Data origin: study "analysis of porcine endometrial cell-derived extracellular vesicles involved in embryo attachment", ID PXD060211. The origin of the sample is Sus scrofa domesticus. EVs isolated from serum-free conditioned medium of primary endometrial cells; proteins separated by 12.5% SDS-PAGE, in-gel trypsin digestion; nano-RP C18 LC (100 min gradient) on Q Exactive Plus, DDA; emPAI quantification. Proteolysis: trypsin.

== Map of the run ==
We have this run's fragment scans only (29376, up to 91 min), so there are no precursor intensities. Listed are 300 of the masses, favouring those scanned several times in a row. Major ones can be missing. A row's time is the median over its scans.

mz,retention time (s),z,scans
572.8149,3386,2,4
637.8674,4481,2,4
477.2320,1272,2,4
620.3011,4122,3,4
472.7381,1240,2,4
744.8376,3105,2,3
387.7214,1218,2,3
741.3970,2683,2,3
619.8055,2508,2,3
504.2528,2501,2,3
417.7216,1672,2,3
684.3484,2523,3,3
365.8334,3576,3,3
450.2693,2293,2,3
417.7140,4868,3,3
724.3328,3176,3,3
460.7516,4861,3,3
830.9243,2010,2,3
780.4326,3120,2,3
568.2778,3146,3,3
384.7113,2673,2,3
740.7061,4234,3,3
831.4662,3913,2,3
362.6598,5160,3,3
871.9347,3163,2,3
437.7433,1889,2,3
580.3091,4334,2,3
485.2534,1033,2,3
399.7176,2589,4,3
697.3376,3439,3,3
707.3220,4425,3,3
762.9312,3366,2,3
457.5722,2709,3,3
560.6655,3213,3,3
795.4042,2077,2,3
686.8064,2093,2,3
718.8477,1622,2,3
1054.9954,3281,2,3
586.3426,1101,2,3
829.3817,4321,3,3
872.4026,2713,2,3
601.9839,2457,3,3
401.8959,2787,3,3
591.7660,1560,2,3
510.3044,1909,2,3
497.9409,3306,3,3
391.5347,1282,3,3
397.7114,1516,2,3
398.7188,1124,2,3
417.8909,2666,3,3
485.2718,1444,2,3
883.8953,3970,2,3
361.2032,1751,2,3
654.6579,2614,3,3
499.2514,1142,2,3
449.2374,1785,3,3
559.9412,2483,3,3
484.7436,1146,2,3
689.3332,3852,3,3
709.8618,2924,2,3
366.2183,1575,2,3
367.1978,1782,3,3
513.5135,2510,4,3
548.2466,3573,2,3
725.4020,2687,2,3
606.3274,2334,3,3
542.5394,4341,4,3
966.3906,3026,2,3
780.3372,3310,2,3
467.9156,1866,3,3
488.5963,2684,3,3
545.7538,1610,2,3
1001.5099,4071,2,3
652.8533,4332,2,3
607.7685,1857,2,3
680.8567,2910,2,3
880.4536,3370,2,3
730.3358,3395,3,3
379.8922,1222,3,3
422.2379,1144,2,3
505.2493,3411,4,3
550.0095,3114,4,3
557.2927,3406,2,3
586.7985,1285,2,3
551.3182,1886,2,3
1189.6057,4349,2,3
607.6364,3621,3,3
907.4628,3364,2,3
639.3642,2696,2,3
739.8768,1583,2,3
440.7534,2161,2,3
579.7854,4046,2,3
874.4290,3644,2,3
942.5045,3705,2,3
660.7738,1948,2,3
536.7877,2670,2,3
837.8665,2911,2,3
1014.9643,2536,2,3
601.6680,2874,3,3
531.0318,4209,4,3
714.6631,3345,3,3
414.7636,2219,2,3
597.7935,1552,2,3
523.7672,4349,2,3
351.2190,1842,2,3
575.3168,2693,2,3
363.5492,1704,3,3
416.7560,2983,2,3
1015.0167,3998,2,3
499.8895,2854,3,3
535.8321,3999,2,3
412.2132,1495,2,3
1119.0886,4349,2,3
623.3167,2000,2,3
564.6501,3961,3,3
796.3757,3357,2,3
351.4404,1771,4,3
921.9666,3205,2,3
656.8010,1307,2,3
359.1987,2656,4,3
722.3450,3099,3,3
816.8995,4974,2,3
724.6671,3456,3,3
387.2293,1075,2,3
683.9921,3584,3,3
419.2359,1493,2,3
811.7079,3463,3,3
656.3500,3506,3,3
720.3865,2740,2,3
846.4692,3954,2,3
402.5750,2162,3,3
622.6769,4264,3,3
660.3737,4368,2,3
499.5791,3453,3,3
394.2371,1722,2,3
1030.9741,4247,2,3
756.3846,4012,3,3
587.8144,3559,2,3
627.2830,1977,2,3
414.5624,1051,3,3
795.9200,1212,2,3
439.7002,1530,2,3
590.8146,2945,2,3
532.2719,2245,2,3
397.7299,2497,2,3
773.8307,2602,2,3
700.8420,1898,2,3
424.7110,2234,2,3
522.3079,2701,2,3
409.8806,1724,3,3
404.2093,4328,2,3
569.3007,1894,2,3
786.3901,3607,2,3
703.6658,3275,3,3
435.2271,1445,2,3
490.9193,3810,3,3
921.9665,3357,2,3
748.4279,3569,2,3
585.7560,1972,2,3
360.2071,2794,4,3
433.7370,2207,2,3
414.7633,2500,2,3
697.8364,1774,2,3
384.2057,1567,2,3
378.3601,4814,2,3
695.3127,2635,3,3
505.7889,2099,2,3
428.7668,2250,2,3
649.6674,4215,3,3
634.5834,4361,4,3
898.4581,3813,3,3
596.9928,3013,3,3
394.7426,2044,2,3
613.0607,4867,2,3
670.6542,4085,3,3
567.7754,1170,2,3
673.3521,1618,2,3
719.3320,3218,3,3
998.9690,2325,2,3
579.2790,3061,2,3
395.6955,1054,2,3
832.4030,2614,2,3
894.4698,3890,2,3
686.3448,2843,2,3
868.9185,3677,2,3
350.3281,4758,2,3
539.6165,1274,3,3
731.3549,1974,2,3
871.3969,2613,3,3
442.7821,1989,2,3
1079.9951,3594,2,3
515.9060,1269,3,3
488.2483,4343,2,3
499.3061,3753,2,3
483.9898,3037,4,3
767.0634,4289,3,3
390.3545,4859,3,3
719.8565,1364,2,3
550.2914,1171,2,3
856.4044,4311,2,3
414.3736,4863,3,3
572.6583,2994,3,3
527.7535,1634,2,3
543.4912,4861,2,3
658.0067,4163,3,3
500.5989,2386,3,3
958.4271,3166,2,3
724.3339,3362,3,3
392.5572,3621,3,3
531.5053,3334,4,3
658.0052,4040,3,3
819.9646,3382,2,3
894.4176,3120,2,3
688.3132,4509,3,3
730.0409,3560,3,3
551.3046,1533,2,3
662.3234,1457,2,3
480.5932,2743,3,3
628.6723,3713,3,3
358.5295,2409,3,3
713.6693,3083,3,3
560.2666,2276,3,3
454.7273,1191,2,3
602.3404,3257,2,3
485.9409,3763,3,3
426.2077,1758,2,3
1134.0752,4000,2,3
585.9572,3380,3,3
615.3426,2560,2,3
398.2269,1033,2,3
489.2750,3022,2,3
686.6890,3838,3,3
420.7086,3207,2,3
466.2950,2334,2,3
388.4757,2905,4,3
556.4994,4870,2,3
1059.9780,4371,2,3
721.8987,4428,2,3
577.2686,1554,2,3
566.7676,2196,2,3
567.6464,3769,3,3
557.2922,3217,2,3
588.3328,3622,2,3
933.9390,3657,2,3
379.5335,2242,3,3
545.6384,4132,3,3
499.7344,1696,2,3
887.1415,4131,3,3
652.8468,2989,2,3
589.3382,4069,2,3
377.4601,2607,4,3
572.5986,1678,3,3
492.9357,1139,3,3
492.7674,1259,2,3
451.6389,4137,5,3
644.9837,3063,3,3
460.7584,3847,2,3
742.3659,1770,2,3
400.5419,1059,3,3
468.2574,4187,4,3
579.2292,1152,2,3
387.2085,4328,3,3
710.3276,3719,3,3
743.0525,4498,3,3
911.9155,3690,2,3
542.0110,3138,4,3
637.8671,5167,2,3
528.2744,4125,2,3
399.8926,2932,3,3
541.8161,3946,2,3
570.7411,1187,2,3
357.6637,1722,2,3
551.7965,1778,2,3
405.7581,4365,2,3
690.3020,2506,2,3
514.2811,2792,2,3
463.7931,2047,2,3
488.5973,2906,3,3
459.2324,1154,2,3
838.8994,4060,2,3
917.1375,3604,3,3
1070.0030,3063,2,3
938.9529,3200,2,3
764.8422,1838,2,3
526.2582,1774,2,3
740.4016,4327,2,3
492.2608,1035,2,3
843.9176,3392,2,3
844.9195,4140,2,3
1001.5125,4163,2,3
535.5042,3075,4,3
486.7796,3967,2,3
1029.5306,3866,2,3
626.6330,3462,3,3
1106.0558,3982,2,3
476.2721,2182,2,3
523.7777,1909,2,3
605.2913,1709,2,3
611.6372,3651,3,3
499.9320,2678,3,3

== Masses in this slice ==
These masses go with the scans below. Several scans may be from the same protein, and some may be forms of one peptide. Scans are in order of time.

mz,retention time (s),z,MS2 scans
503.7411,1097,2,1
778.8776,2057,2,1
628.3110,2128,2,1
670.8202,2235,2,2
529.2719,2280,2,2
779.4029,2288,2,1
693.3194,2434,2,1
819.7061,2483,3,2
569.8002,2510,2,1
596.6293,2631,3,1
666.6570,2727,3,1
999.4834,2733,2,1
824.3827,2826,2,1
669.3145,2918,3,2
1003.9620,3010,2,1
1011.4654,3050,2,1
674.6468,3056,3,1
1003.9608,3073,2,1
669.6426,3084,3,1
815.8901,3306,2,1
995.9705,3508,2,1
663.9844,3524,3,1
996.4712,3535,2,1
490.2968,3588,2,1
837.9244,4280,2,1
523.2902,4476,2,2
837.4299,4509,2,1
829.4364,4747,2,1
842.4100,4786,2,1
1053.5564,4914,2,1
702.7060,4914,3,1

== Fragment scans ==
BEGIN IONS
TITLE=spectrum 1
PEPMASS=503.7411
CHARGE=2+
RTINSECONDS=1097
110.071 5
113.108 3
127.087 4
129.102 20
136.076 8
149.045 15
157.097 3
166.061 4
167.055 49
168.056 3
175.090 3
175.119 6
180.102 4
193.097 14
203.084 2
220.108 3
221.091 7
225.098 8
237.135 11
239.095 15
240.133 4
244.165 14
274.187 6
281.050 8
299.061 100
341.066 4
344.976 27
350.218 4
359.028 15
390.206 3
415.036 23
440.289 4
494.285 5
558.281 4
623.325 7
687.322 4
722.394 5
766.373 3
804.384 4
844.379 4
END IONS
Matched peaks:
* 175.119 = y(1)
* 274.187 = y(2)
* 558.281 = y(4)
* 687.322 = y(5)
* 221.091 = b(2)
* 494.285 = y(4)-CH4SO
* 623.325 = y(5)-CH4SO
* 722.394 = y(6)-CH4SO
* 193.097 = a(2)
* 110.071 = immonium H
* 136.076 = immonium Y
First choice: GYVEHM[Oxidation]VR - 90%
From: Haptoglobin (HP, Q8SPS7)

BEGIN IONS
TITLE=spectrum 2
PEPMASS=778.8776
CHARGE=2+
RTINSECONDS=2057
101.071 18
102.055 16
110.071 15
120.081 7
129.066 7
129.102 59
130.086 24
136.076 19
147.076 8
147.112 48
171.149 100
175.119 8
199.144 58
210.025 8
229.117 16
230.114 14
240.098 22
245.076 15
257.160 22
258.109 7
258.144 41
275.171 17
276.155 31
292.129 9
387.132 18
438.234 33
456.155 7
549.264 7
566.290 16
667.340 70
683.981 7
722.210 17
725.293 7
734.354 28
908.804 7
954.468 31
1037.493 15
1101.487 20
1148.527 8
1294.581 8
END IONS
Matched peaks:
* 147.112 = y(1)
* 275.171 = y(2)
* 438.234 = y(3)
* 566.290 = y(4)
* 667.340 = y(5)
* 954.468 = y(7)
* 199.144 = b(2)
* 129.102 = y(1)-H2O
* 130.086 = y(1)-NH3
* 257.160 = y(2)-H2O
* 258.144 = y(2)-NH3
* 549.264 = y(4)-NH3
* 171.149 = a(2)
* 229.117 = internal-VE
* 230.114 = internal-TQ
* 240.098 = internal-EQ-H2O
* 258.109 = internal-EQ
* 292.129 = internal-QY
* 101.071 = immonium Q
* 102.055 = immonium E
* 136.076 = immonium Y
First choice: VVEQM[+15.9949]C[+71.0371]ITQYQK - 90%
From: Major prion protein (PRNP, P49927)

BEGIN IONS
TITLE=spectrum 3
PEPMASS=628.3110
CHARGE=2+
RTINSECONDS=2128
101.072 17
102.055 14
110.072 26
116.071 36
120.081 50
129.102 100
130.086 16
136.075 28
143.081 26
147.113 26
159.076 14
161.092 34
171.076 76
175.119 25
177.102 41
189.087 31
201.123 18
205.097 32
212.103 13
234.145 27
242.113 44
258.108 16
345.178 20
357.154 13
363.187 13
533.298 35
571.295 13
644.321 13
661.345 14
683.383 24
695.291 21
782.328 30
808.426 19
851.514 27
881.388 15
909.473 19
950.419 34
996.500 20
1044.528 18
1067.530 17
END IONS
Matched peaks:
* 147.113 = y(1)
* 234.145 = y(2)
* 363.187 = y(3)
* 533.298 = y(5)
* 661.345 = y(6)
* 808.426 = y(7)
* 909.473 = y(8)
* 996.500 = y(9)
* 1067.530 = y(10)
* 189.087 = b(2)
* 129.102 = y(1)-H2O
* 130.086 = y(1)-NH3
* 345.178 = y(3)-H2O
* 644.321 = y(6)-NH3
* 171.076 = b(2)-H2O
* 242.113 = b(3)-H2O
* 161.092 = a(2)
* 159.076 = internal-AS
* 101.072 = immonium Q
* 102.055 = immonium E
* 120.081 = immonium F
First choice: STASTFQGIESK - 99%
From: Peptidase metallopeptidase domain-containing protein (A0A4X1TR03)

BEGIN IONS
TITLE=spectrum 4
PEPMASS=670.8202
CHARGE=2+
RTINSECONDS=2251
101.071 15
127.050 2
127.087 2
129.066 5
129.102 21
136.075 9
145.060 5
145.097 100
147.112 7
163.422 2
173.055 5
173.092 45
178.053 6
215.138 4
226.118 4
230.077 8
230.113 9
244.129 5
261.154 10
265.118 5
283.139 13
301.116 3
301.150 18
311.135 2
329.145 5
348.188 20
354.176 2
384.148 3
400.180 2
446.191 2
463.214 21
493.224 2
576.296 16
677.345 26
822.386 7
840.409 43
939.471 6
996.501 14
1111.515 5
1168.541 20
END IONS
Matched peaks:
* 147.112 = y(1)
* 261.154 = y(2)
* 348.188 = y(3)
* 463.214 = y(4)
* 576.296 = y(5)
* 677.345 = y(6)
* 840.409 = y(7)
* 939.471 = y(8)
* 996.501 = y(9)
* 1111.515 = y(10)
* 1168.541 = y(11)
* 173.092 = b(2)
* 230.113 = b(3)
* 129.102 = y(1)-H2O
* 244.129 = y(2)-NH3
* 446.191 = y(4)-NH3
* 822.386 = y(7)-H2O
* 384.148 = b(5)-H2O
* 145.097 = a(2)
* 101.071 = internal-AG-CO
* 129.066 = internal-AG
* 145.060 = internal-GD-CO
* 173.055 = internal-GD
* 215.138 = internal-TL
* 230.077 = internal-GDG
* 265.118 = internal-YT
* 301.116 = internal-AGDG
* 329.145 = internal-GDGV
* 136.075 = immonium Y
First choice: TAGDGVYTLDSNK - 99%
From: Haptoglobin (HP, Q8SPS7)

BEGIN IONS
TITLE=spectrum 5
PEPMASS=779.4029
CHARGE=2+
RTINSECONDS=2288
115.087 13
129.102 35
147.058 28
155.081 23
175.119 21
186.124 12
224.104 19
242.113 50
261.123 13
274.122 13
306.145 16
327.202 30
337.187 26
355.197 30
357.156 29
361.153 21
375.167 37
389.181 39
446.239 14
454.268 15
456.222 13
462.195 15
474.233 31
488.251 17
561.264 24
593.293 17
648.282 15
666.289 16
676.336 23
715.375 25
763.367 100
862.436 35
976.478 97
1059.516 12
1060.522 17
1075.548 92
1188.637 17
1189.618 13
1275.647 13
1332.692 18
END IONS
Matched peaks:
* 175.119 = y(1)
* 676.336 = y(6)
* 763.367 = y(7)
* 862.436 = y(8)
* 976.478 = y(9)
* 1075.548 = y(10)
* 1188.637 = y(11)
* 1332.692 = y(13)
* 715.375 = y(14)^2
* 155.081 = internal-PG
* 224.104 = internal-PGS-H2O
* 242.113 = internal-PGS
* 327.202 = internal-IVN
* 355.197 = internal-PGSI
* 454.268 = internal-PGSIV
First choice: GAPGSIVNVSSQASQR - 99%
From: L-xylulose reductase (DCXR, A0A8D1DQ31)

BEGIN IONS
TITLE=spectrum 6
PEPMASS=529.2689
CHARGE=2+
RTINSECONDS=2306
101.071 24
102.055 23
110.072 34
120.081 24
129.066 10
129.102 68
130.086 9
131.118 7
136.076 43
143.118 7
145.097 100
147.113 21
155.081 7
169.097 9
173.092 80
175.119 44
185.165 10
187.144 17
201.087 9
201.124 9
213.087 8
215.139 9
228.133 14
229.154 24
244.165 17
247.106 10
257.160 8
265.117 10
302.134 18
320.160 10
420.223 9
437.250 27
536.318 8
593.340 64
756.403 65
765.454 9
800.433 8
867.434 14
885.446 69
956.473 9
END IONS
Matched peaks:
* 175.119 = y(1)
* 437.250 = y(3)
* 536.318 = y(4)
* 593.340 = y(5)
* 756.403 = y(6)
* 885.446 = y(7)
* 173.092 = b(2)
* 302.134 = b(3)
* 257.160 = y(2)-NH3
* 420.223 = y(3)-NH3
* 867.434 = y(7)-H2O
* 155.081 = b(2)-H2O
* 145.097 = a(2)
* 201.087 = internal-AE
* 320.160 = internal-YGV
* 102.055 = immonium E
* 136.076 = immonium Y
First choice: TAEYGVYVR - 99%
From: Haptoglobin (HP, Q8SPS7)

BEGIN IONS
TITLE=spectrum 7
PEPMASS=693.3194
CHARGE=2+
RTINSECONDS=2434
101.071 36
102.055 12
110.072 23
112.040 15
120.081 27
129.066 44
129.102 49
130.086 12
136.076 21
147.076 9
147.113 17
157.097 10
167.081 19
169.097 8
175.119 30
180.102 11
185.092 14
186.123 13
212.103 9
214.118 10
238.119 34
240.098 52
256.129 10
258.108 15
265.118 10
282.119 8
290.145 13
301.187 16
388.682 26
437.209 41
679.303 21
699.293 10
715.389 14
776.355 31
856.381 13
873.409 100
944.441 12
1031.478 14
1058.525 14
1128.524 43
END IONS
Matched peaks:
* 175.119 = y(1)
* 290.145 = y(2)
* 679.303 = y(5)
* 776.355 = y(6)
* 388.682 = y(6)^2
* 873.409 = y(7)
* 437.209 = y(7)^2
* 944.441 = y(8)
* 1031.478 = y(9)
* 1128.524 = y(10)
* 258.108 = b(2)
* 856.381 = y(7)-NH3
* 240.098 = b(2)-H2O
* 102.055 = a(1)
* 157.097 = internal-PS-CO
* 167.081 = internal-PS-H2O
* 169.097 = internal-AP
* 185.092 = internal-PS
* 238.119 = internal-PSA-H2O
* 256.129 = internal-PSA
* 699.293 = internal-PPPYED
* 101.071 = immonium Q
* 136.076 = immonium Y
First choice: [Acetyl]-SQPSAPPPYEDR - 99%
From: Transmembrane BAX inhibitor motif containing 1 (TMBIM1, A0A8D1J0F0)

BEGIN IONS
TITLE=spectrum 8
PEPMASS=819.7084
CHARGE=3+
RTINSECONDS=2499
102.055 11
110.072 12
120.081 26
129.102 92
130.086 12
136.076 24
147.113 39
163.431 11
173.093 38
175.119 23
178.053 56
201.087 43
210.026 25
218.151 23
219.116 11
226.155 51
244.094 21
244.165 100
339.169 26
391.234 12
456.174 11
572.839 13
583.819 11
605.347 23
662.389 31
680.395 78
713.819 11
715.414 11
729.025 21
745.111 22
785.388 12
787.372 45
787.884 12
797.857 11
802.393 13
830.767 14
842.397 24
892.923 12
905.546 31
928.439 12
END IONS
Matched peaks:
* 147.113 = y(1)
* 244.165 = y(2)
* 680.395 = y(6)
* 905.546 = y(8)
* 583.819 = y(10)^2
* 842.397 = y(15)^2
* 892.923 = y(16)^2
* 928.439 = y(17)^2
* 201.087 = b(2)
* 129.102 = y(1)-H2O
* 130.086 = y(1)-NH3
* 226.155 = y(2)-H2O
* 662.389 = y(6)-H2O
* 456.174 = b(5)-NH3
* 173.093 = a(2)
* 244.094 = internal-NE
* 102.055 = immonium E
First choice: AETGNEATDATDDSC[+71.0371]PKPPEIPK - 90%
From: Haptoglobin (HP, Q8SPS7)

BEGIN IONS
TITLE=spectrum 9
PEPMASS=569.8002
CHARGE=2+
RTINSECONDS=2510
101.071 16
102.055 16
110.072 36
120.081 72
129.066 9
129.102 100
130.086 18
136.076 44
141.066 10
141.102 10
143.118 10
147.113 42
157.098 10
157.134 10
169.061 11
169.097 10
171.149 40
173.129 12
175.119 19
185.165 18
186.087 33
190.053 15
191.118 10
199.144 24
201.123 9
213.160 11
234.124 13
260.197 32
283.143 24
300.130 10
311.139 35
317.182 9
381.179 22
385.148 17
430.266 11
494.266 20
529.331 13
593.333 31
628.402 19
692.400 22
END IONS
Matched peaks:
* 147.113 = y(1)
* 381.179 = y(3)
* 494.266 = y(4)
* 593.333 = y(5)
* 692.400 = y(6)
* 186.087 = b(2)
* 300.130 = b(3)
* 129.102 = y(1)-H2O
* 130.086 = y(1)-NH3
* 317.182 = y(3)-CH4SO
* 430.266 = y(4)-CH4SO
* 529.331 = y(5)-CH4SO
* 628.402 = y(6)-CH4SO
* 169.061 = b(2)-NH3
* 120.081 = immonium F
First choice: ANNFVVIM[Oxidation]SK - 99%
From: Uncharacterized protein (A0A8D0HUW8)

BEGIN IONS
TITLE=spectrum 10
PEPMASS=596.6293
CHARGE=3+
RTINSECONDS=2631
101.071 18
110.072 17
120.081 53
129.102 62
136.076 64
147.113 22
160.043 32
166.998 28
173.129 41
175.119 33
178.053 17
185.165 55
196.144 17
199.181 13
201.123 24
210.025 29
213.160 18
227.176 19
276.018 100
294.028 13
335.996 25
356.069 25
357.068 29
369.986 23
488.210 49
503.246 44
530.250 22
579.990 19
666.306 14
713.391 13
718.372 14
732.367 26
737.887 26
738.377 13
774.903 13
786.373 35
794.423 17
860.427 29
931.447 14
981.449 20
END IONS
Matched peaks:
* 175.119 = y(1)
* 530.250 = y(4)
* 786.373 = y(8)
* 732.367 = b(6)
* 860.427 = b(8)
* 120.081 = immonium F
First choice: RLDAFEAGAAGGAAPEER - 90%
From: FAS-associated death domain protein (FADD, A0A4X1SI57)

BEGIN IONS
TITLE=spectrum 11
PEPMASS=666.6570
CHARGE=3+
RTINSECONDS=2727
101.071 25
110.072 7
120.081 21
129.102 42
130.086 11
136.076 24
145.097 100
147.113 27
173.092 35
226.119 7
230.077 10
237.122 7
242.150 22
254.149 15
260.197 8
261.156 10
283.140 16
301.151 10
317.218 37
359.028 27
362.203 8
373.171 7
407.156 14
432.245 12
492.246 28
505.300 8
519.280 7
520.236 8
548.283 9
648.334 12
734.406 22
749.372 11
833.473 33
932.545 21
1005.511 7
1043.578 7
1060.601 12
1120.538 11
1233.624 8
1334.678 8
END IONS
Compared with scan 4, the neutral mass is about 657.32 Da heavier. Shared peaks include that scan's b(2), y(1) and y(2). Shifted by that mass: that scan's y(3) to 1005.511 (y(8) here), y(4) to 1120.538 (y(9) here), y(5) to 1233.624 (y(10) here), y(6) to 1334.678 (y(11) here).
Matched peaks:
* 147.113 = y(1)
* 261.156 = y(2)
* 362.203 = y(3)
* 548.283 = y(4)
* 1005.511 = y(8)
* 1120.538 = y(9)
* 1233.624 = y(10)
* 1334.678 = y(11)
* 749.372 = y(12)^2
* 173.092 = b(2)
* 129.102 = y(1)-H2O
* 130.086 = y(1)-NH3
* 145.097 = a(2)
* 230.077 = internal-GDG
* 101.071 = immonium Q
* 136.076 = immonium Y
First choice: TAGDGVYTLDSNKQWTNK - 99%
From: Haptoglobin (HP, Q8SPS7)
Likely interfering peptide: GTIQVVTQGTSLK (2+, m/z 666.38): y(2) 260.197, y(5) 505.300, y(7) 734.406, y(8) 833.473, y(9) 932.545, y(10) 1060.601

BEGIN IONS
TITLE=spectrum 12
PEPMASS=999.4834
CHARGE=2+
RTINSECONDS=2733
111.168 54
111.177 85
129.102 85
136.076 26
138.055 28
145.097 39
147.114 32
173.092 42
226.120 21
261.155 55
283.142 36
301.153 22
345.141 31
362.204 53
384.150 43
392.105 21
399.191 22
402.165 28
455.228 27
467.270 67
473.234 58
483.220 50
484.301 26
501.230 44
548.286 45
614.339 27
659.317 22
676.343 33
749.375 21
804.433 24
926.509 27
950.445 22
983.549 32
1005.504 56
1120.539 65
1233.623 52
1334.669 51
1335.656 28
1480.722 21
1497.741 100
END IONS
Same neutral mass as scan 11, at another charge and at about the same time. The peaks in common include scan 11's y(2), y(3), y(4), y(8), y(9), y(10), y(11) and y(12)^2.
Matched peaks:
* 147.114 = y(1)
* 261.155 = y(2)
* 362.204 = y(3)
* 548.286 = y(4)
* 676.343 = y(5)
* 804.433 = y(6)
* 1005.504 = y(8)
* 1120.539 = y(9)
* 1233.623 = y(10)
* 1334.669 = y(11)
* 1497.741 = y(12)
* 749.375 = y(12)^2
* 173.092 = b(2)
* 345.141 = b(4)
* 402.165 = b(5)
* 501.230 = b(6)
* 129.102 = y(1)-H2O
* 659.317 = y(5)-NH3
* 1480.722 = y(12)-NH3
* 384.150 = b(5)-H2O
* 483.220 = b(6)-H2O
* 145.097 = a(2)
* 473.234 = a(6)
* 136.076 = immonium Y
First choice: TAGDGVYTLDSNKQWTNK - 99%
From: Haptoglobin (HP, Q8SPS7)

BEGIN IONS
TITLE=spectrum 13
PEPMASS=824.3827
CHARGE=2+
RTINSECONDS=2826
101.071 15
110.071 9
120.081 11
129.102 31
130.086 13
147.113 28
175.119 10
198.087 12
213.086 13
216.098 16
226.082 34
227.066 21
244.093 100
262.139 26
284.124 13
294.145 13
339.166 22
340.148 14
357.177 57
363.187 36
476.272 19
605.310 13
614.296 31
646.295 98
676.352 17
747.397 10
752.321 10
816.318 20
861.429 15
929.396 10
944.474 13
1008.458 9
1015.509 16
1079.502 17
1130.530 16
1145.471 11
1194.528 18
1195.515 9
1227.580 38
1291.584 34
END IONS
Matched peaks:
* 147.113 = y(1)
* 262.139 = y(2)
* 363.187 = y(3)
* 476.272 = y(4)
* 605.310 = y(5)
* 676.352 = y(6)
* 861.429 = y(8)
* 1008.458 = y(9)
* 1079.502 = y(10)
* 1194.528 = y(11)
* 1291.584 = y(12)
* 646.295 = y(12)^2
* 244.093 = b(2)
* 357.177 = b(3)
* 129.102 = y(1)-H2O
* 130.086 = y(1)-NH3
* 944.474 = y(9)-CH4SO
* 1015.509 = y(10)-CH4SO
* 1130.530 = y(11)-CH4SO
* 1227.580 = y(12)-CH4SO
* 614.296 = y(12)-CH4SO^2
* 226.082 = b(2)-H2O
* 227.066 = b(2)-NH3
* 339.166 = b(3)-H2O
* 340.148 = b(3)-NH3
* 101.071 = a(1)
* 216.098 = a(2)
* 213.086 = internal-PN[Deamidated]
* 284.124 = internal-PN[Deamidated]A
First choice: QDLPN[Deamidated]AM[Oxidation]NAAEITDK - 99%
From: ARF GTPase 3 (A0A8D1CVJ7)

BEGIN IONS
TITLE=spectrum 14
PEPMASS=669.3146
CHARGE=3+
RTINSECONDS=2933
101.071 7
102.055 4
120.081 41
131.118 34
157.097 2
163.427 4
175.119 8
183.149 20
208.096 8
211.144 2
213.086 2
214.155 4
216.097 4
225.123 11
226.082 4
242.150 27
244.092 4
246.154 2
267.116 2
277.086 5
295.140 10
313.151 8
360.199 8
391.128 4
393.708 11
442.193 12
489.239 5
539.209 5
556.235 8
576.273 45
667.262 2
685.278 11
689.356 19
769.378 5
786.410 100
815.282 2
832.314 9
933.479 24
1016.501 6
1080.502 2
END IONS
Matched peaks:
* 175.119 = y(1)
* 246.154 = y(2)
* 360.199 = y(3)
* 489.239 = y(4)
* 576.273 = y(5)
* 689.356 = y(6)
* 786.410 = y(7)
* 393.708 = y(7)^2
* 933.479 = y(8)
* 1080.502 = y(9)
* 242.150 = b(2)
* 769.378 = y(7)-NH3
* 225.123 = b(2)-NH3
* 214.155 = a(2)
* 183.149 = internal-PI-CO
* 211.144 = internal-PI
* 216.097 = internal-SQ
* 226.082 = internal-EN-H2O
* 244.092 = internal-EN
* 277.086 = internal-EM[Oxidation]
* 295.140 = internal-QPS-H2O
* 313.151 = internal-QPS
* 391.128 = internal-NEM[Oxidation]
* 442.193 = internal-PSQE
* 556.235 = internal-PSQEN
* 685.278 = internal-PSQENE
* 101.071 = immonium Q
* 102.055 = immonium E
* 120.081 = immonium F
First choice: LQPSQENEM[Oxidation]FPISENAR - 99%
From: Uncharacterized protein (A0A8D0HUW8)

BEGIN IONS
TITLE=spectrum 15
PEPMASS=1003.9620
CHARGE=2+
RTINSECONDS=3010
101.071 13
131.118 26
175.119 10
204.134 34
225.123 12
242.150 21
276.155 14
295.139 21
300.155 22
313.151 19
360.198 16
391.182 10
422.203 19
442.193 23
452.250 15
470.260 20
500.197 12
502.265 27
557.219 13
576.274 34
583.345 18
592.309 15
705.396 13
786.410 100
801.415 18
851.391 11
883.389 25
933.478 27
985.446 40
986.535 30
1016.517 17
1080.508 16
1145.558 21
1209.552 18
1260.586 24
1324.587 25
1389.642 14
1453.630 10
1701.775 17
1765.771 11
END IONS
Compared with scan 14, this peptide measures about 0.99 Da heavier. Shared peaks include that scan's b(2), y(1), y(3), y(5), y(7), y(8) and y(9).
Matched peaks:
* 175.119 = y(1)
* 360.198 = y(3)
* 576.274 = y(5)
* 786.410 = y(7)
* 933.478 = y(8)
* 1080.508 = y(9)
* 1209.552 = y(10)
* 1324.587 = y(11)
* 1453.630 = y(12)
* 1765.771 = y(15)
* 883.389 = y(15)^2
* 242.150 = b(2)
* 1016.517 = y(9)-CH4SO
* 1145.558 = y(10)-CH4SO
* 1260.586 = y(11)-CH4SO
* 1701.775 = y(15)-CH4SO
* 851.391 = y(15)-CH4SO^2
* 225.123 = b(2)-NH3
* 295.139 = internal-QPS-H2O
* 313.151 = internal-QPS
* 442.193 = internal-PSQE
* 557.219 = internal-PSQEN[Deamidated]
* 101.071 = immonium Q
First choice: LQPSQEN[Deamidated]EM[Oxidation]FPISENAR - 99%
From: Uncharacterized protein (A0A8D0HUW8)

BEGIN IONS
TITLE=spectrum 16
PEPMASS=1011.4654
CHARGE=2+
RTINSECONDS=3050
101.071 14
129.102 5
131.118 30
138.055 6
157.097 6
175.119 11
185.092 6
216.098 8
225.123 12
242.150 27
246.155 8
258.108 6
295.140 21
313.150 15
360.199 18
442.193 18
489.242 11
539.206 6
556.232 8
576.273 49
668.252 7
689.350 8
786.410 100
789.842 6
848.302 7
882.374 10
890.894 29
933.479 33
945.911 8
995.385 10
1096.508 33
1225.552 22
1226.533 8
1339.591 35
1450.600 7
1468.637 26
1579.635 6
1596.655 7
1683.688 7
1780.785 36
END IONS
Relative to scan 14, this peptide measures about 15.99 Da heavier. Shared peaks include scan 14's b(2), y(1), y(2), y(3), y(4), y(5), y(7) and y(8). Shifted by that mass: that scan's y(9) to 1096.508.
Matched peaks:
* 175.119 = y(1)
* 246.155 = y(2)
* 360.199 = y(3)
* 489.242 = y(4)
* 576.273 = y(5)
* 786.410 = y(7)
* 933.479 = y(8)
* 1096.508 = y(9)
* 1225.552 = y(10)
* 1339.591 = y(11)
* 1468.637 = y(12)
* 1780.785 = y(15)
* 890.894 = y(15)^2
* 242.150 = b(2)
* 789.842 = y(13)-H2O^2
* 882.374 = y(15)-NH3^2
* 945.911 = y(16)-H2O^2
* 225.123 = b(2)-NH3
* 157.097 = internal-PS-CO
* 185.092 = internal-PS
* 216.098 = internal-SQ
* 258.108 = internal-QE
* 295.140 = internal-QPS-H2O
* 313.150 = internal-QPS
* 442.193 = internal-PSQE
* 556.232 = internal-PSQEN
* 101.071 = immonium Q
First choice: LQPSQENEM[Dioxidation]FPISENAR - 90%
From: Uncharacterized protein (A0A8D0HUW8)

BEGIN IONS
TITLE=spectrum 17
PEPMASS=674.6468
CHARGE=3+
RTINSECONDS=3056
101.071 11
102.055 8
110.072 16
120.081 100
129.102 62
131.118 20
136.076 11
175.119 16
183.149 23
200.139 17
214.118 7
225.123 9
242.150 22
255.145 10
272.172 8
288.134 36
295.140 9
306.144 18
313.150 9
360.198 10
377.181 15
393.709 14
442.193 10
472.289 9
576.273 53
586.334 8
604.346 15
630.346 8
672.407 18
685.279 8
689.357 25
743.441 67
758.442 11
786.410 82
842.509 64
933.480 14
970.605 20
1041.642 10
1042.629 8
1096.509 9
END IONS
Same neutral mass as scan 16, at another charge and at about the same time. Recurring here: scan 16's b(2), y(1), y(3), y(5), y(7), y(8) and y(9).
Matched peaks:
* 175.119 = y(1)
* 360.198 = y(3)
* 576.273 = y(5)
* 689.357 = y(6)
* 786.410 = y(7)
* 393.709 = y(7)^2
* 933.480 = y(8)
* 1096.509 = y(9)
* 242.150 = b(2)
* 225.123 = b(2)-NH3
* 295.140 = internal-QPS-H2O
* 313.150 = internal-QPS
* 442.193 = internal-PSQE
* 685.279 = internal-PSQENE
* 101.071 = immonium Q
* 102.055 = immonium E
* 120.081 = immonium F
First choice: LQPSQENEM[Dioxidation]FPISENAR - 90%
From: Uncharacterized protein (A0A8D0HUW8)

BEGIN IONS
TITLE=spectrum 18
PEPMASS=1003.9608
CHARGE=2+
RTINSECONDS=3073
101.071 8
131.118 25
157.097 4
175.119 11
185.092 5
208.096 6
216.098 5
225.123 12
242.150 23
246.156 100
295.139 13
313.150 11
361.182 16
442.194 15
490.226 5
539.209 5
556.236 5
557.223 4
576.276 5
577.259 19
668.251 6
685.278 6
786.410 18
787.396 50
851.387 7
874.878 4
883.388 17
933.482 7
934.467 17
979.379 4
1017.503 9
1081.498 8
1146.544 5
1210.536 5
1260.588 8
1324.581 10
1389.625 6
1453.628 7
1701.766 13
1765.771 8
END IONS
The same precursor as scan 15. A modification may sit on another residue here, which would move the fragments between the two sites. Shared peaks include scan 15's b(2), y(1), y(11), y(12), y(15) and y(15)^2.
Matched peaks:
* 175.119 = y(1)
* 246.156 = y(2)
* 361.182 = y(3)
* 490.226 = y(4)
* 577.259 = y(5)
* 787.396 = y(7)
* 934.467 = y(8)
* 1081.498 = y(9)
* 1210.536 = y(10)
* 1324.581 = y(11)
* 1453.628 = y(12)
* 1765.771 = y(15)
* 883.388 = y(15)^2
* 242.150 = b(2)
* 1017.503 = y(9)-CH4SO
* 1146.544 = y(10)-CH4SO
* 1260.588 = y(11)-CH4SO
* 1389.625 = y(12)-CH4SO
* 1701.766 = y(15)-CH4SO
* 851.387 = y(15)-CH4SO^2
* 874.878 = y(15)-NH3^2
* 225.123 = b(2)-NH3
* 157.097 = internal-PS-CO
* 185.092 = internal-PS
* 216.098 = internal-SQ
* 295.139 = internal-QPS-H2O
* 313.150 = internal-QPS
* 442.194 = internal-PSQE
* 556.236 = internal-PSQEN
* 685.278 = internal-PSQENE
* 101.071 = immonium Q
First choice: LQPSQENEM[Oxidation]FPISEN[Deamidated]AR - 99%
From: Uncharacterized protein (A0A8D0HUW8)

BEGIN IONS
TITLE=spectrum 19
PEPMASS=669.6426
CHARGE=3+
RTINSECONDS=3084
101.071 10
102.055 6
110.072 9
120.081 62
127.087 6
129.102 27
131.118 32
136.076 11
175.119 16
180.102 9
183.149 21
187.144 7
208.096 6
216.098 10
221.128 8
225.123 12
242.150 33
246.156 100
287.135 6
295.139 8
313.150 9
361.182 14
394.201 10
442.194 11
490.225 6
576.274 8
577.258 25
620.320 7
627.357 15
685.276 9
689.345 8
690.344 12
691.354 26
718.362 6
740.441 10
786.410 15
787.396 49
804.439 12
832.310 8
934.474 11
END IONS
The same neutral mass as scan 18, in a different charge state and at about the same time. Shared peaks include that scan's b(2), y(1), y(2), y(3), y(4), y(5) and y(7).
Matched peaks:
* 175.119 = y(1)
* 246.156 = y(2)
* 361.182 = y(3)
* 490.225 = y(4)
* 577.258 = y(5)
* 690.344 = y(6)
* 787.396 = y(7)
* 394.201 = y(7)^2
* 242.150 = b(2)
* 225.123 = b(2)-NH3
* 216.098 = internal-SQ
* 295.139 = internal-QPS-H2O
* 313.150 = internal-QPS
* 442.194 = internal-PSQE
* 685.276 = internal-PSQENE
* 101.071 = immonium Q
* 102.055 = immonium E
* 120.081 = immonium F
First choice: LQPSQENEM[Oxidation]FPISEN[Deamidated]AR - 98%
From: Uncharacterized protein (A0A8D0HUW8)

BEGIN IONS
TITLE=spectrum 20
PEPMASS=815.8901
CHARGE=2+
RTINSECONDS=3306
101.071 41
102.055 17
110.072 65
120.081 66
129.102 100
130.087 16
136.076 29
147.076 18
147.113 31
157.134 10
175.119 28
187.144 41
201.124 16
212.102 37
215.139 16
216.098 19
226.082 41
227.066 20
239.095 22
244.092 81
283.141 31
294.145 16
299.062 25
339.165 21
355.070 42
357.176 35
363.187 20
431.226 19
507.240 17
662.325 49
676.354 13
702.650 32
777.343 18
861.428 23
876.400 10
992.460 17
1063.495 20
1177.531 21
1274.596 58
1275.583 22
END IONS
Relative to scan 13, this peptide measures about 16.99 Da lighter. Recurring here: that scan's b(2), b(3), y(1), y(3), y(6) and y(8). Shifted by that mass: that scan's y(11) to 1177.531, y(12) to 1274.596.
Matched peaks:
* 147.113 = y(1)
* 363.187 = y(3)
* 676.354 = y(6)
* 861.428 = y(8)
* 431.226 = y(8)^2
* 992.460 = y(9)
* 1063.495 = y(10)
* 1177.531 = y(11)
* 1274.596 = y(12)
* 244.092 = b(2)
* 357.176 = b(3)
* 129.102 = y(1)-H2O
* 130.087 = y(1)-NH3
* 226.082 = b(2)-H2O
* 227.066 = b(2)-NH3
* 339.165 = b(3)-H2O
* 101.071 = a(1)
* 216.098 = a(2)
* 187.144 = internal-IT-CO
* 212.102 = internal-PN
* 215.139 = internal-IT
* 283.141 = internal-PNA
* 102.055 = immonium E
First choice: QDLPNAMNAAEITDK - 99%
From: ARF GTPase 3 (A0A8D1CVJ7)

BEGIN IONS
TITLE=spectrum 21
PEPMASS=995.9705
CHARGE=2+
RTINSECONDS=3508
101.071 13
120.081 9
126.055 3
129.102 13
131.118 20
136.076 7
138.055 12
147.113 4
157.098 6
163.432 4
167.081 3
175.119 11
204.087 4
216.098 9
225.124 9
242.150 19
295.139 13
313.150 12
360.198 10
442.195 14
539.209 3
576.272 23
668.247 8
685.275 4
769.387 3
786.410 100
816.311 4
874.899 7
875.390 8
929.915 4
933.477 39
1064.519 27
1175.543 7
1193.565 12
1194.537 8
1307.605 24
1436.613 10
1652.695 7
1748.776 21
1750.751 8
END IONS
Matched peaks:
* 175.119 = y(1)
* 360.198 = y(3)
* 576.272 = y(5)
* 786.410 = y(7)
* 933.477 = y(8)
* 1064.519 = y(9)
* 1193.565 = y(10)
* 1307.605 = y(11)
* 1748.776 = y(15)
* 874.899 = y(15)^2
* 242.150 = b(2)
* 769.387 = y(7)-NH3
* 1175.543 = y(10)-H2O
* 929.915 = y(16)-H2O^2
* 225.124 = b(2)-NH3
* 216.098 = internal-SQ
* 295.139 = internal-QPS-H2O
* 313.150 = internal-QPS
* 442.195 = internal-PSQE
* 685.275 = internal-PSQENE
* 101.071 = immonium Q
* 120.081 = immonium F
First choice: LQPSQENEMFPISENAR via the M+1 peak - 99%
From: Uncharacterized protein (A0A8D0HUW8)

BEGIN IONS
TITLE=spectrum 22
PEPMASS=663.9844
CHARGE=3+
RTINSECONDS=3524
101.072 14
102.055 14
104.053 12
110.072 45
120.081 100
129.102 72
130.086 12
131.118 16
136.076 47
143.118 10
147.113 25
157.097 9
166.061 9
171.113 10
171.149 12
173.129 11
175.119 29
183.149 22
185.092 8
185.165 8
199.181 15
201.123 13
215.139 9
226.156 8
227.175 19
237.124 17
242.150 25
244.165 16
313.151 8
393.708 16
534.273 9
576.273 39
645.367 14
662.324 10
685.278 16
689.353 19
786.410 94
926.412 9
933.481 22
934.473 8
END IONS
Compared with scan 14, this peptide measures about 15.99 Da lighter. The peaks in common include that scan's b(2), y(1), y(5), y(6), y(7), y(7)^2 and y(8).
Matched peaks:
* 175.119 = y(1)
* 576.273 = y(5)
* 689.353 = y(6)
* 786.410 = y(7)
* 393.708 = y(7)^2
* 933.481 = y(8)
* 242.150 = b(2)
* 926.412 = b(8)
* 157.097 = internal-PS-CO
* 173.129 = internal-IS-CO
* 185.092 = internal-PS
* 201.123 = internal-IS
* 313.151 = internal-QPS
* 685.278 = internal-PSQENE
* 101.072 = immonium Q
* 102.055 = immonium E
* 104.053 = immonium M
* 120.081 = immonium F
First choice: LQPSQENEMFPISENAR - 90%
From: Uncharacterized protein (A0A8D0HUW8)

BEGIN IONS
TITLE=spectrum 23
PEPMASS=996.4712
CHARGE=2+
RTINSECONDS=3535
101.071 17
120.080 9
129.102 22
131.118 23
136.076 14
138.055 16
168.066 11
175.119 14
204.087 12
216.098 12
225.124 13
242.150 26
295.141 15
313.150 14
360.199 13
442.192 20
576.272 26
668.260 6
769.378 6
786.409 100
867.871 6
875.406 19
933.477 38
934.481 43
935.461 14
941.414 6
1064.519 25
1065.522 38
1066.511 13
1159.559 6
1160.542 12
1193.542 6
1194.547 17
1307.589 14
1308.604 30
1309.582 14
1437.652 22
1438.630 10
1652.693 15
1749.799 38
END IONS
Matched peaks:
* 175.119 = y(1)
* 360.199 = y(3)
* 576.272 = y(5)
* 786.409 = y(7)
* 933.477 = y(8)
* 1064.519 = y(9)
* 1193.542 = y(10)
* 1308.604 = y(11)
* 1437.652 = y(12)
* 1652.693 = y(14)
* 1749.799 = y(15)
* 875.406 = y(15)^2
* 242.150 = b(2)
* 769.378 = y(7)-NH3
* 225.124 = b(2)-NH3
* 216.098 = internal-SQ
* 295.141 = internal-QPS-H2O
* 313.150 = internal-QPS
* 442.192 = internal-PSQE
* 101.071 = immonium Q
* 120.080 = immonium F
* 934.481 = y(8) 13C
* 1065.522 = y(9) 13C
* 1194.547 = y(10) 13C
First choice: LQPSQEN[Deamidated]EMFPISENAR via the M+1 peak - 85%
From: Uncharacterized protein (A0A8D0HUW8)

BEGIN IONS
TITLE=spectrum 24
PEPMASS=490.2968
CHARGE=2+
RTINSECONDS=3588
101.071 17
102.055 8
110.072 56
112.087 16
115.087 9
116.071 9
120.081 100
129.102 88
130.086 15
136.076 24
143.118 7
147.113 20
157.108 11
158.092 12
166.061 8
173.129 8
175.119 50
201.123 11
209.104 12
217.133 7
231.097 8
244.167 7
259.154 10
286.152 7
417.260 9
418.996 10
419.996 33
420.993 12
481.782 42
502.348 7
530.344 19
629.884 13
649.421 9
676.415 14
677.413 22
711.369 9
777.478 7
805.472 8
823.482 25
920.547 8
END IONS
Matched peaks:
* 175.119 = y(1)
* 676.415 = y(5)
* 823.482 = y(6)
* 417.260 = b(3)
* 530.344 = b(4)
* 677.413 = b(5)
* 805.472 = b(6)
* 157.108 = y(1)-H2O
* 158.092 = y(1)-NH3
* 286.152 = y(2)-NH3
* 502.348 = a(4)
* 649.421 = a(5)
* 777.478 = a(6)
* 481.782 = precursor-NH3^2
* 101.071 = immonium Q
* 112.087 = immonium R-NH3
* 120.081 = immonium F
First choice: RFLLFQR - 99%
From: Uncharacterized protein (A0A8D0HUW8)

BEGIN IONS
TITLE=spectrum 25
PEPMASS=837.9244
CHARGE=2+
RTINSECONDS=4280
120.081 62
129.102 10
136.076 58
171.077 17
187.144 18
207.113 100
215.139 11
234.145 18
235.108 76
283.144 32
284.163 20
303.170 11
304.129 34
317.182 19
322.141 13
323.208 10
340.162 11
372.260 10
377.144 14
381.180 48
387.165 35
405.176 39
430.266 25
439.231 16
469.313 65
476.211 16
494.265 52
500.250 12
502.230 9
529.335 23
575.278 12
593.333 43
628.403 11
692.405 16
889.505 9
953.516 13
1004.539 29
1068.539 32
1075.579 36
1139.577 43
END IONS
Relative to scan 9, the neutral mass is about 536.25 Da heavier. The peaks in common include that scan's y(3), y(4), y(5) and y(6).
Matched peaks:
* 234.145 = y(2)
* 381.180 = y(3)
* 494.265 = y(4)
* 593.333 = y(5)
* 692.405 = y(6)
* 953.516 = y(8)
* 1068.539 = y(9)
* 1139.577 = y(10)
* 235.108 = b(2)
* 322.141 = b(3)
* 129.102 = y(1)-H2O
* 317.182 = y(3)-CH4SO
* 430.266 = y(4)-CH4SO
* 529.335 = y(5)-CH4SO
* 628.403 = y(6)-CH4SO
* 1004.539 = y(9)-CH4SO
* 1075.579 = y(10)-CH4SO
* 304.129 = b(3)-H2O
* 405.176 = b(4)-H2O
* 207.113 = a(2)
* 187.144 = internal-TL-CO
* 215.139 = internal-TL
* 377.144 = internal-N[Deamidated]NF
* 476.211 = internal-N[Deamidated]NFV
* 120.081 = immonium F
First choice: SFSTLAN[Deamidated]NFVVIM[Oxidation]SK - 98%
From: Uncharacterized protein (A0A8D0HUW8)

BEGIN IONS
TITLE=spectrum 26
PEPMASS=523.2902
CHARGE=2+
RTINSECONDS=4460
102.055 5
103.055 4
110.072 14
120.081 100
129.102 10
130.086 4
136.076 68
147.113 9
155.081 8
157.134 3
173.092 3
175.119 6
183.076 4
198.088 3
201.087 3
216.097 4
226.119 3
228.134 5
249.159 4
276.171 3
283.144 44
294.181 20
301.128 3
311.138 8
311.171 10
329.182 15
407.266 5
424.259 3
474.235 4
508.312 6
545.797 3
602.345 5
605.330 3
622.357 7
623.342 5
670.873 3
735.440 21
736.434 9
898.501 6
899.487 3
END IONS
Matched peaks:
* 147.113 = y(1)
* 294.181 = y(2)
* 407.266 = y(3)
* 508.312 = y(4)
* 622.357 = y(5)
* 735.440 = y(6)
* 898.501 = y(7)
* 311.138 = b(2)
* 129.102 = y(1)-H2O
* 130.086 = y(1)-NH3
* 276.171 = y(2)-H2O
* 605.330 = y(5)-NH3
* 283.144 = a(2)
* 198.088 = internal-NT-H2O
* 216.097 = internal-NT
* 228.134 = internal-LN
* 311.171 = internal-LNT-H2O
* 329.182 = internal-LNT
* 120.081 = immonium F
* 136.076 = immonium Y
First choice: FYLNTIFK - 99%
From: Uncharacterized protein (A0A8D0HUW8)

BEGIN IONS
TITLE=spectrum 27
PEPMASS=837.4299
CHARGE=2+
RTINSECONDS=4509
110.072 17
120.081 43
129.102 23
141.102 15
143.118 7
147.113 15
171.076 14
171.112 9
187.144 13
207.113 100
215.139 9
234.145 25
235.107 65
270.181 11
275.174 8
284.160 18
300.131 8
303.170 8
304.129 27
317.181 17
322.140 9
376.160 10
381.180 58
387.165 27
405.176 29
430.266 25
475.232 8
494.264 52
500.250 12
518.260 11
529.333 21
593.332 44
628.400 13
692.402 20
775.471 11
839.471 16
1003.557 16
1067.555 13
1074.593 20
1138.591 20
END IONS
Against scan 25, the neutral mass is about 0.99 Da lighter. The peaks in common include scan 25's b(2), b(3), y(2), y(3), y(4), y(5) and y(6). Shifted by that mass: that scan's y(9) to 1067.555, y(10) to 1138.591.
Matched peaks:
* 147.113 = y(1)
* 234.145 = y(2)
* 381.180 = y(3)
* 494.264 = y(4)
* 593.332 = y(5)
* 692.402 = y(6)
* 839.471 = y(7)
* 1067.555 = y(9)
* 1138.591 = y(10)
* 235.107 = b(2)
* 322.140 = b(3)
* 129.102 = y(1)-H2O
* 317.181 = y(3)-CH4SO
* 430.266 = y(4)-CH4SO
* 529.333 = y(5)-CH4SO
* 628.400 = y(6)-CH4SO
* 775.471 = y(7)-CH4SO
* 1003.557 = y(9)-CH4SO
* 1074.593 = y(10)-CH4SO
* 304.129 = b(3)-H2O
* 405.176 = b(4)-H2O
* 518.260 = b(5)-H2O
* 207.113 = a(2)
* 187.144 = internal-TL-CO
* 215.139 = internal-TL
* 300.131 = internal-ANN
* 376.160 = internal-NNF
* 475.232 = internal-NNFV
* 120.081 = immonium F
First choice: SFSTLANNFVVIM[Oxidation]SK - 99%
From: Uncharacterized protein (A0A8D0HUW8)

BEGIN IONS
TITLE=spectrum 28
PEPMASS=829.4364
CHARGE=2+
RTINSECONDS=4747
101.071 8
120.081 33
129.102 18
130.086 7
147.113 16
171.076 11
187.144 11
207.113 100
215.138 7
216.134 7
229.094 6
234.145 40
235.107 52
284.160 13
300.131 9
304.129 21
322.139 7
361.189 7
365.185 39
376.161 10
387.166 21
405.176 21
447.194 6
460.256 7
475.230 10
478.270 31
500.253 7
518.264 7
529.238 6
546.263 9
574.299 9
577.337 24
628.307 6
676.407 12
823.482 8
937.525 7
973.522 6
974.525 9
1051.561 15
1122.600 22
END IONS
Compared with scan 27, the neutral mass is about 15.99 Da lighter. Shared peaks include scan 27's b(2), b(3), y(1) and y(2). Shifted by that mass: that scan's y(3) to 365.185, y(4) to 478.270, y(5) to 577.337, y(6) to 676.407, y(7) to 823.482.
Matched peaks:
* 147.113 = y(1)
* 234.145 = y(2)
* 365.185 = y(3)
* 478.270 = y(4)
* 577.337 = y(5)
* 676.407 = y(6)
* 823.482 = y(7)
* 937.525 = y(8)
* 1051.561 = y(9)
* 1122.600 = y(10)
* 235.107 = b(2)
* 322.139 = b(3)
* 129.102 = y(1)-H2O
* 130.086 = y(1)-NH3
* 216.134 = y(2)-H2O
* 460.256 = y(4)-H2O
* 304.129 = b(3)-H2O
* 405.176 = b(4)-H2O
* 518.264 = b(5)-H2O
* 207.113 = a(2)
* 187.144 = internal-TL-CO
* 215.138 = internal-TL
* 229.094 = internal-NN
* 300.131 = internal-ANN
* 361.189 = internal-NFV
* 376.161 = internal-NNF
* 475.230 = internal-NNFV
* 120.081 = immonium F
First choice: SFSTLANNFVVIMSK - 99%
From: Uncharacterized protein (A0A8D0HUW8)

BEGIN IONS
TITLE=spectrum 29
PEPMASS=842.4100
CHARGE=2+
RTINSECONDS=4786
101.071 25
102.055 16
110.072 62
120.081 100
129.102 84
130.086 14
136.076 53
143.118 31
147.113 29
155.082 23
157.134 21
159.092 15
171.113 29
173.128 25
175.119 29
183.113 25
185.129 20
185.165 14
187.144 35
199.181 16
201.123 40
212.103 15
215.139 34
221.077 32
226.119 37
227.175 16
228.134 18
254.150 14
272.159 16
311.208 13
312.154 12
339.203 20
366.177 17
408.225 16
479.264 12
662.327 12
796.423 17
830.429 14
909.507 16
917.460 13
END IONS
Matched peaks: none
First choice: not identified

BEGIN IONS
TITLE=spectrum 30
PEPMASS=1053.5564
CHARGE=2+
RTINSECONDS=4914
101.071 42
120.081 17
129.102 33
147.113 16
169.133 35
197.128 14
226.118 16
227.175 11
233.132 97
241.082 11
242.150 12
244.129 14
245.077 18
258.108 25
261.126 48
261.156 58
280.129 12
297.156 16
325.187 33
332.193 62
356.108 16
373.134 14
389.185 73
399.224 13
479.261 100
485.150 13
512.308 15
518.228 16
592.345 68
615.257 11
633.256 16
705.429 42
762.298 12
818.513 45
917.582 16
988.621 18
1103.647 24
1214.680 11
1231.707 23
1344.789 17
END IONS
Matched peaks:
* 147.113 = y(1)
* 261.156 = y(2)
* 332.193 = y(3)
* 479.261 = y(4)
* 592.345 = y(5)
* 705.429 = y(6)
* 818.513 = y(7)
* 917.582 = y(8)
* 988.621 = y(9)
* 1103.647 = y(10)
* 1231.707 = y(11)
* 1344.789 = y(12)
* 261.126 = b(2)
* 389.185 = b(3)
* 518.228 = b(4)
* 633.256 = b(5)
* 762.298 = b(6)
* 129.102 = y(1)-H2O
* 244.129 = y(2)-NH3
* 1214.680 = y(11)-NH3
* 197.128 = b(2)-CH4SO
* 325.187 = b(3)-CH4SO
* 233.132 = a(2)
* 227.175 = internal-LL
* 242.150 = internal-LQ
* 245.077 = internal-ED
* 258.108 = internal-QE
* 373.134 = internal-QED
* 399.224 = internal-DAVL
* 101.071 = immonium Q
* 120.081 = immonium F
First choice: M[Oxidation]LQEDELQDAVLLLFANK - 90%
From: a variant or close relative of ARF GTPase 3 (A0A8D1CVJ7)

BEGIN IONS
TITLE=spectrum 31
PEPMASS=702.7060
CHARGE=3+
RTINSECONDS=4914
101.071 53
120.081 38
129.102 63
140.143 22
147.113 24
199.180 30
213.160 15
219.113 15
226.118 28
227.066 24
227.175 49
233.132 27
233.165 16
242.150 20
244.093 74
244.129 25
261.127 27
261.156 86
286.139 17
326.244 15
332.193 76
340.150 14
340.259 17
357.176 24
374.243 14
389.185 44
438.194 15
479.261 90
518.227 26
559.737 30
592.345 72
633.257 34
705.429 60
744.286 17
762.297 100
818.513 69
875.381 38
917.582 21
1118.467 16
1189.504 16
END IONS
Same neutral mass as scan 30, in a different charge state and at about the same time. Recurring here: scan 30's y(1), y(2), y(3), y(4), y(5), y(6), y(7) and y(8).
Matched peaks:
* 147.113 = y(1)
* 261.156 = y(2)
* 332.193 = y(3)
* 479.261 = y(4)
* 592.345 = y(5)
* 705.429 = y(6)
* 818.513 = y(7)
* 917.582 = y(8)
* 261.127 = b(2)
* 389.185 = b(3)
* 518.227 = b(4)
* 633.257 = b(5)
* 762.297 = b(6)
* 875.381 = b(7)
* 1118.467 = b(9)
* 1189.504 = b(10)
* 129.102 = y(1)-H2O
* 244.129 = y(2)-NH3
* 744.286 = b(6)-H2O
* 233.132 = a(2)
* 199.180 = internal-LL-CO
* 213.160 = internal-VL
* 219.113 = internal-FA
* 227.175 = internal-LL
* 242.150 = internal-LQ
* 244.093 = internal-QD
* 286.139 = internal-DAV
* 326.244 = internal-VLL
* 340.259 = internal-LLL
* 357.176 = internal-LQD
* 374.243 = internal-LLF
* 101.071 = immonium Q
* 120.081 = immonium F
First choice: M[Oxidation]LQEDELQDAVLLLFANK - 90%
From: a variant or close relative of ARF GTPase 3 (A0A8D1CVJ7)

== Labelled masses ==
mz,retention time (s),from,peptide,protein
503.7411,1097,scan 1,GYVEHM[Oxidation]VR,HP
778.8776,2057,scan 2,VVEQM[+15.9949]C[+71.0371]ITQYQK,PRNP
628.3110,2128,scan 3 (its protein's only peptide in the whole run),STASTFQGIESK,Peptidase metallopeptidase domain-containing protein (A0A4X1TR03) (rests on one peptide)
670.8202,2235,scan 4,TAGDGVYTLDSNK,HP
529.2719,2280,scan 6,TAEYGVYVR,HP
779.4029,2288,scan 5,GAPGSIVNVSSQASQR,DCXR
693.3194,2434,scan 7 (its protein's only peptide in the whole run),[Acetyl]-SQPSAPPPYEDR,TMBIM1 (rests on one peptide)
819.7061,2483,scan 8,AETGNEATDATDDSC[+71.0371]PKPPEIPK,HP
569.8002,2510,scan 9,ANNFVVIM[Oxidation]SK,Uncharacterized protein (A0A8D0HUW8)
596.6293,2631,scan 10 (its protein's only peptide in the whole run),RLDAFEAGAAGGAAPEER,FADD (rests on one peptide)
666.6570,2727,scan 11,TAGDGVYTLDSNKQWTNK,HP
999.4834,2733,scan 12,TAGDGVYTLDSNKQWTNK,HP
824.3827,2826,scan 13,QDLPN[Deamidated]AM[Oxidation]NAAEITDK,ARF GTPase 3 (A0A8D1CVJ7)
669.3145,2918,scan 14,LQPSQENEM[Oxidation]FPISENAR,Uncharacterized protein (A0A8D0HUW8)
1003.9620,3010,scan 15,LQPSQEN[Deamidated]EM[Oxidation]FPISENAR,Uncharacterized protein (A0A8D0HUW8)
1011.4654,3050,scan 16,LQPSQENEM[Dioxidation]FPISENAR,Uncharacterized protein (A0A8D0HUW8)
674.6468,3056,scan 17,LQPSQENEM[Dioxidation]FPISENAR,Uncharacterized protein (A0A8D0HUW8)
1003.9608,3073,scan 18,LQPSQENEM[Oxidation]FPISEN[Deamidated]AR,Uncharacterized protein (A0A8D0HUW8)
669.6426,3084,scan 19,LQPSQENEM[Oxidation]FPISEN[Deamidated]AR,Uncharacterized protein (A0A8D0HUW8)
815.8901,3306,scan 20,QDLPNAMNAAEITDK,ARF GTPase 3 (A0A8D1CVJ7)
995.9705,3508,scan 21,LQPSQENEMFPISENAR via the M+1 peak,Uncharacterized protein (A0A8D0HUW8)
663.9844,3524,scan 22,LQPSQENEMFPISENAR,Uncharacterized protein (A0A8D0HUW8)
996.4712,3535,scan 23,LQPSQEN[Deamidated]EMFPISENAR via the M+1 peak,Uncharacterized protein (A0A8D0HUW8)
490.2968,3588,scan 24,RFLLFQR,Uncharacterized protein (A0A8D0HUW8)
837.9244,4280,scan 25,SFSTLAN[Deamidated]NFVVIM[Oxidation]SK,Uncharacterized protein (A0A8D0HUW8)
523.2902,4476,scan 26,FYLNTIFK,Uncharacterized protein (A0A8D0HUW8)
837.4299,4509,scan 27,SFSTLANNFVVIM[Oxidation]SK,Uncharacterized protein (A0A8D0HUW8)
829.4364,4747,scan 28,SFSTLANNFVVIMSK,Uncharacterized protein (A0A8D0HUW8)
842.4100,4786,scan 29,unknown,-
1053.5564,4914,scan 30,M[Oxidation]LQEDELQDAVLLLFANK,a variant or close relative of ARF GTPase 3 (A0A8D1CVJ7)
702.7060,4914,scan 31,M[Oxidation]LQEDELQDAVLLLFANK,a variant or close relative of ARF GTPase 3 (A0A8D1CVJ7)

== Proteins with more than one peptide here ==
- Scans 1, 4, 6, 8, 11 and 12: 5 peptides of Haptoglobin (HP, Q8SPS7). These scans cover residues 19-49, 60-77 and 324-332 of its 347 residues.
- Scans 9, 14, 15, 16, 17, 18, 19, 21, 22, 23, 24, 25, 26, 27 and 28: 5 peptides of Uncharacterized protein (A0A8D0HUW8). These scans cover residues 114-121, 135-166 and 168-174 of its 205 residues.
- Scans 13, 20, 30 and 31: 2 peptides of ARF GTPase 3 (A0A8D1CVJ7) or of its close relatives.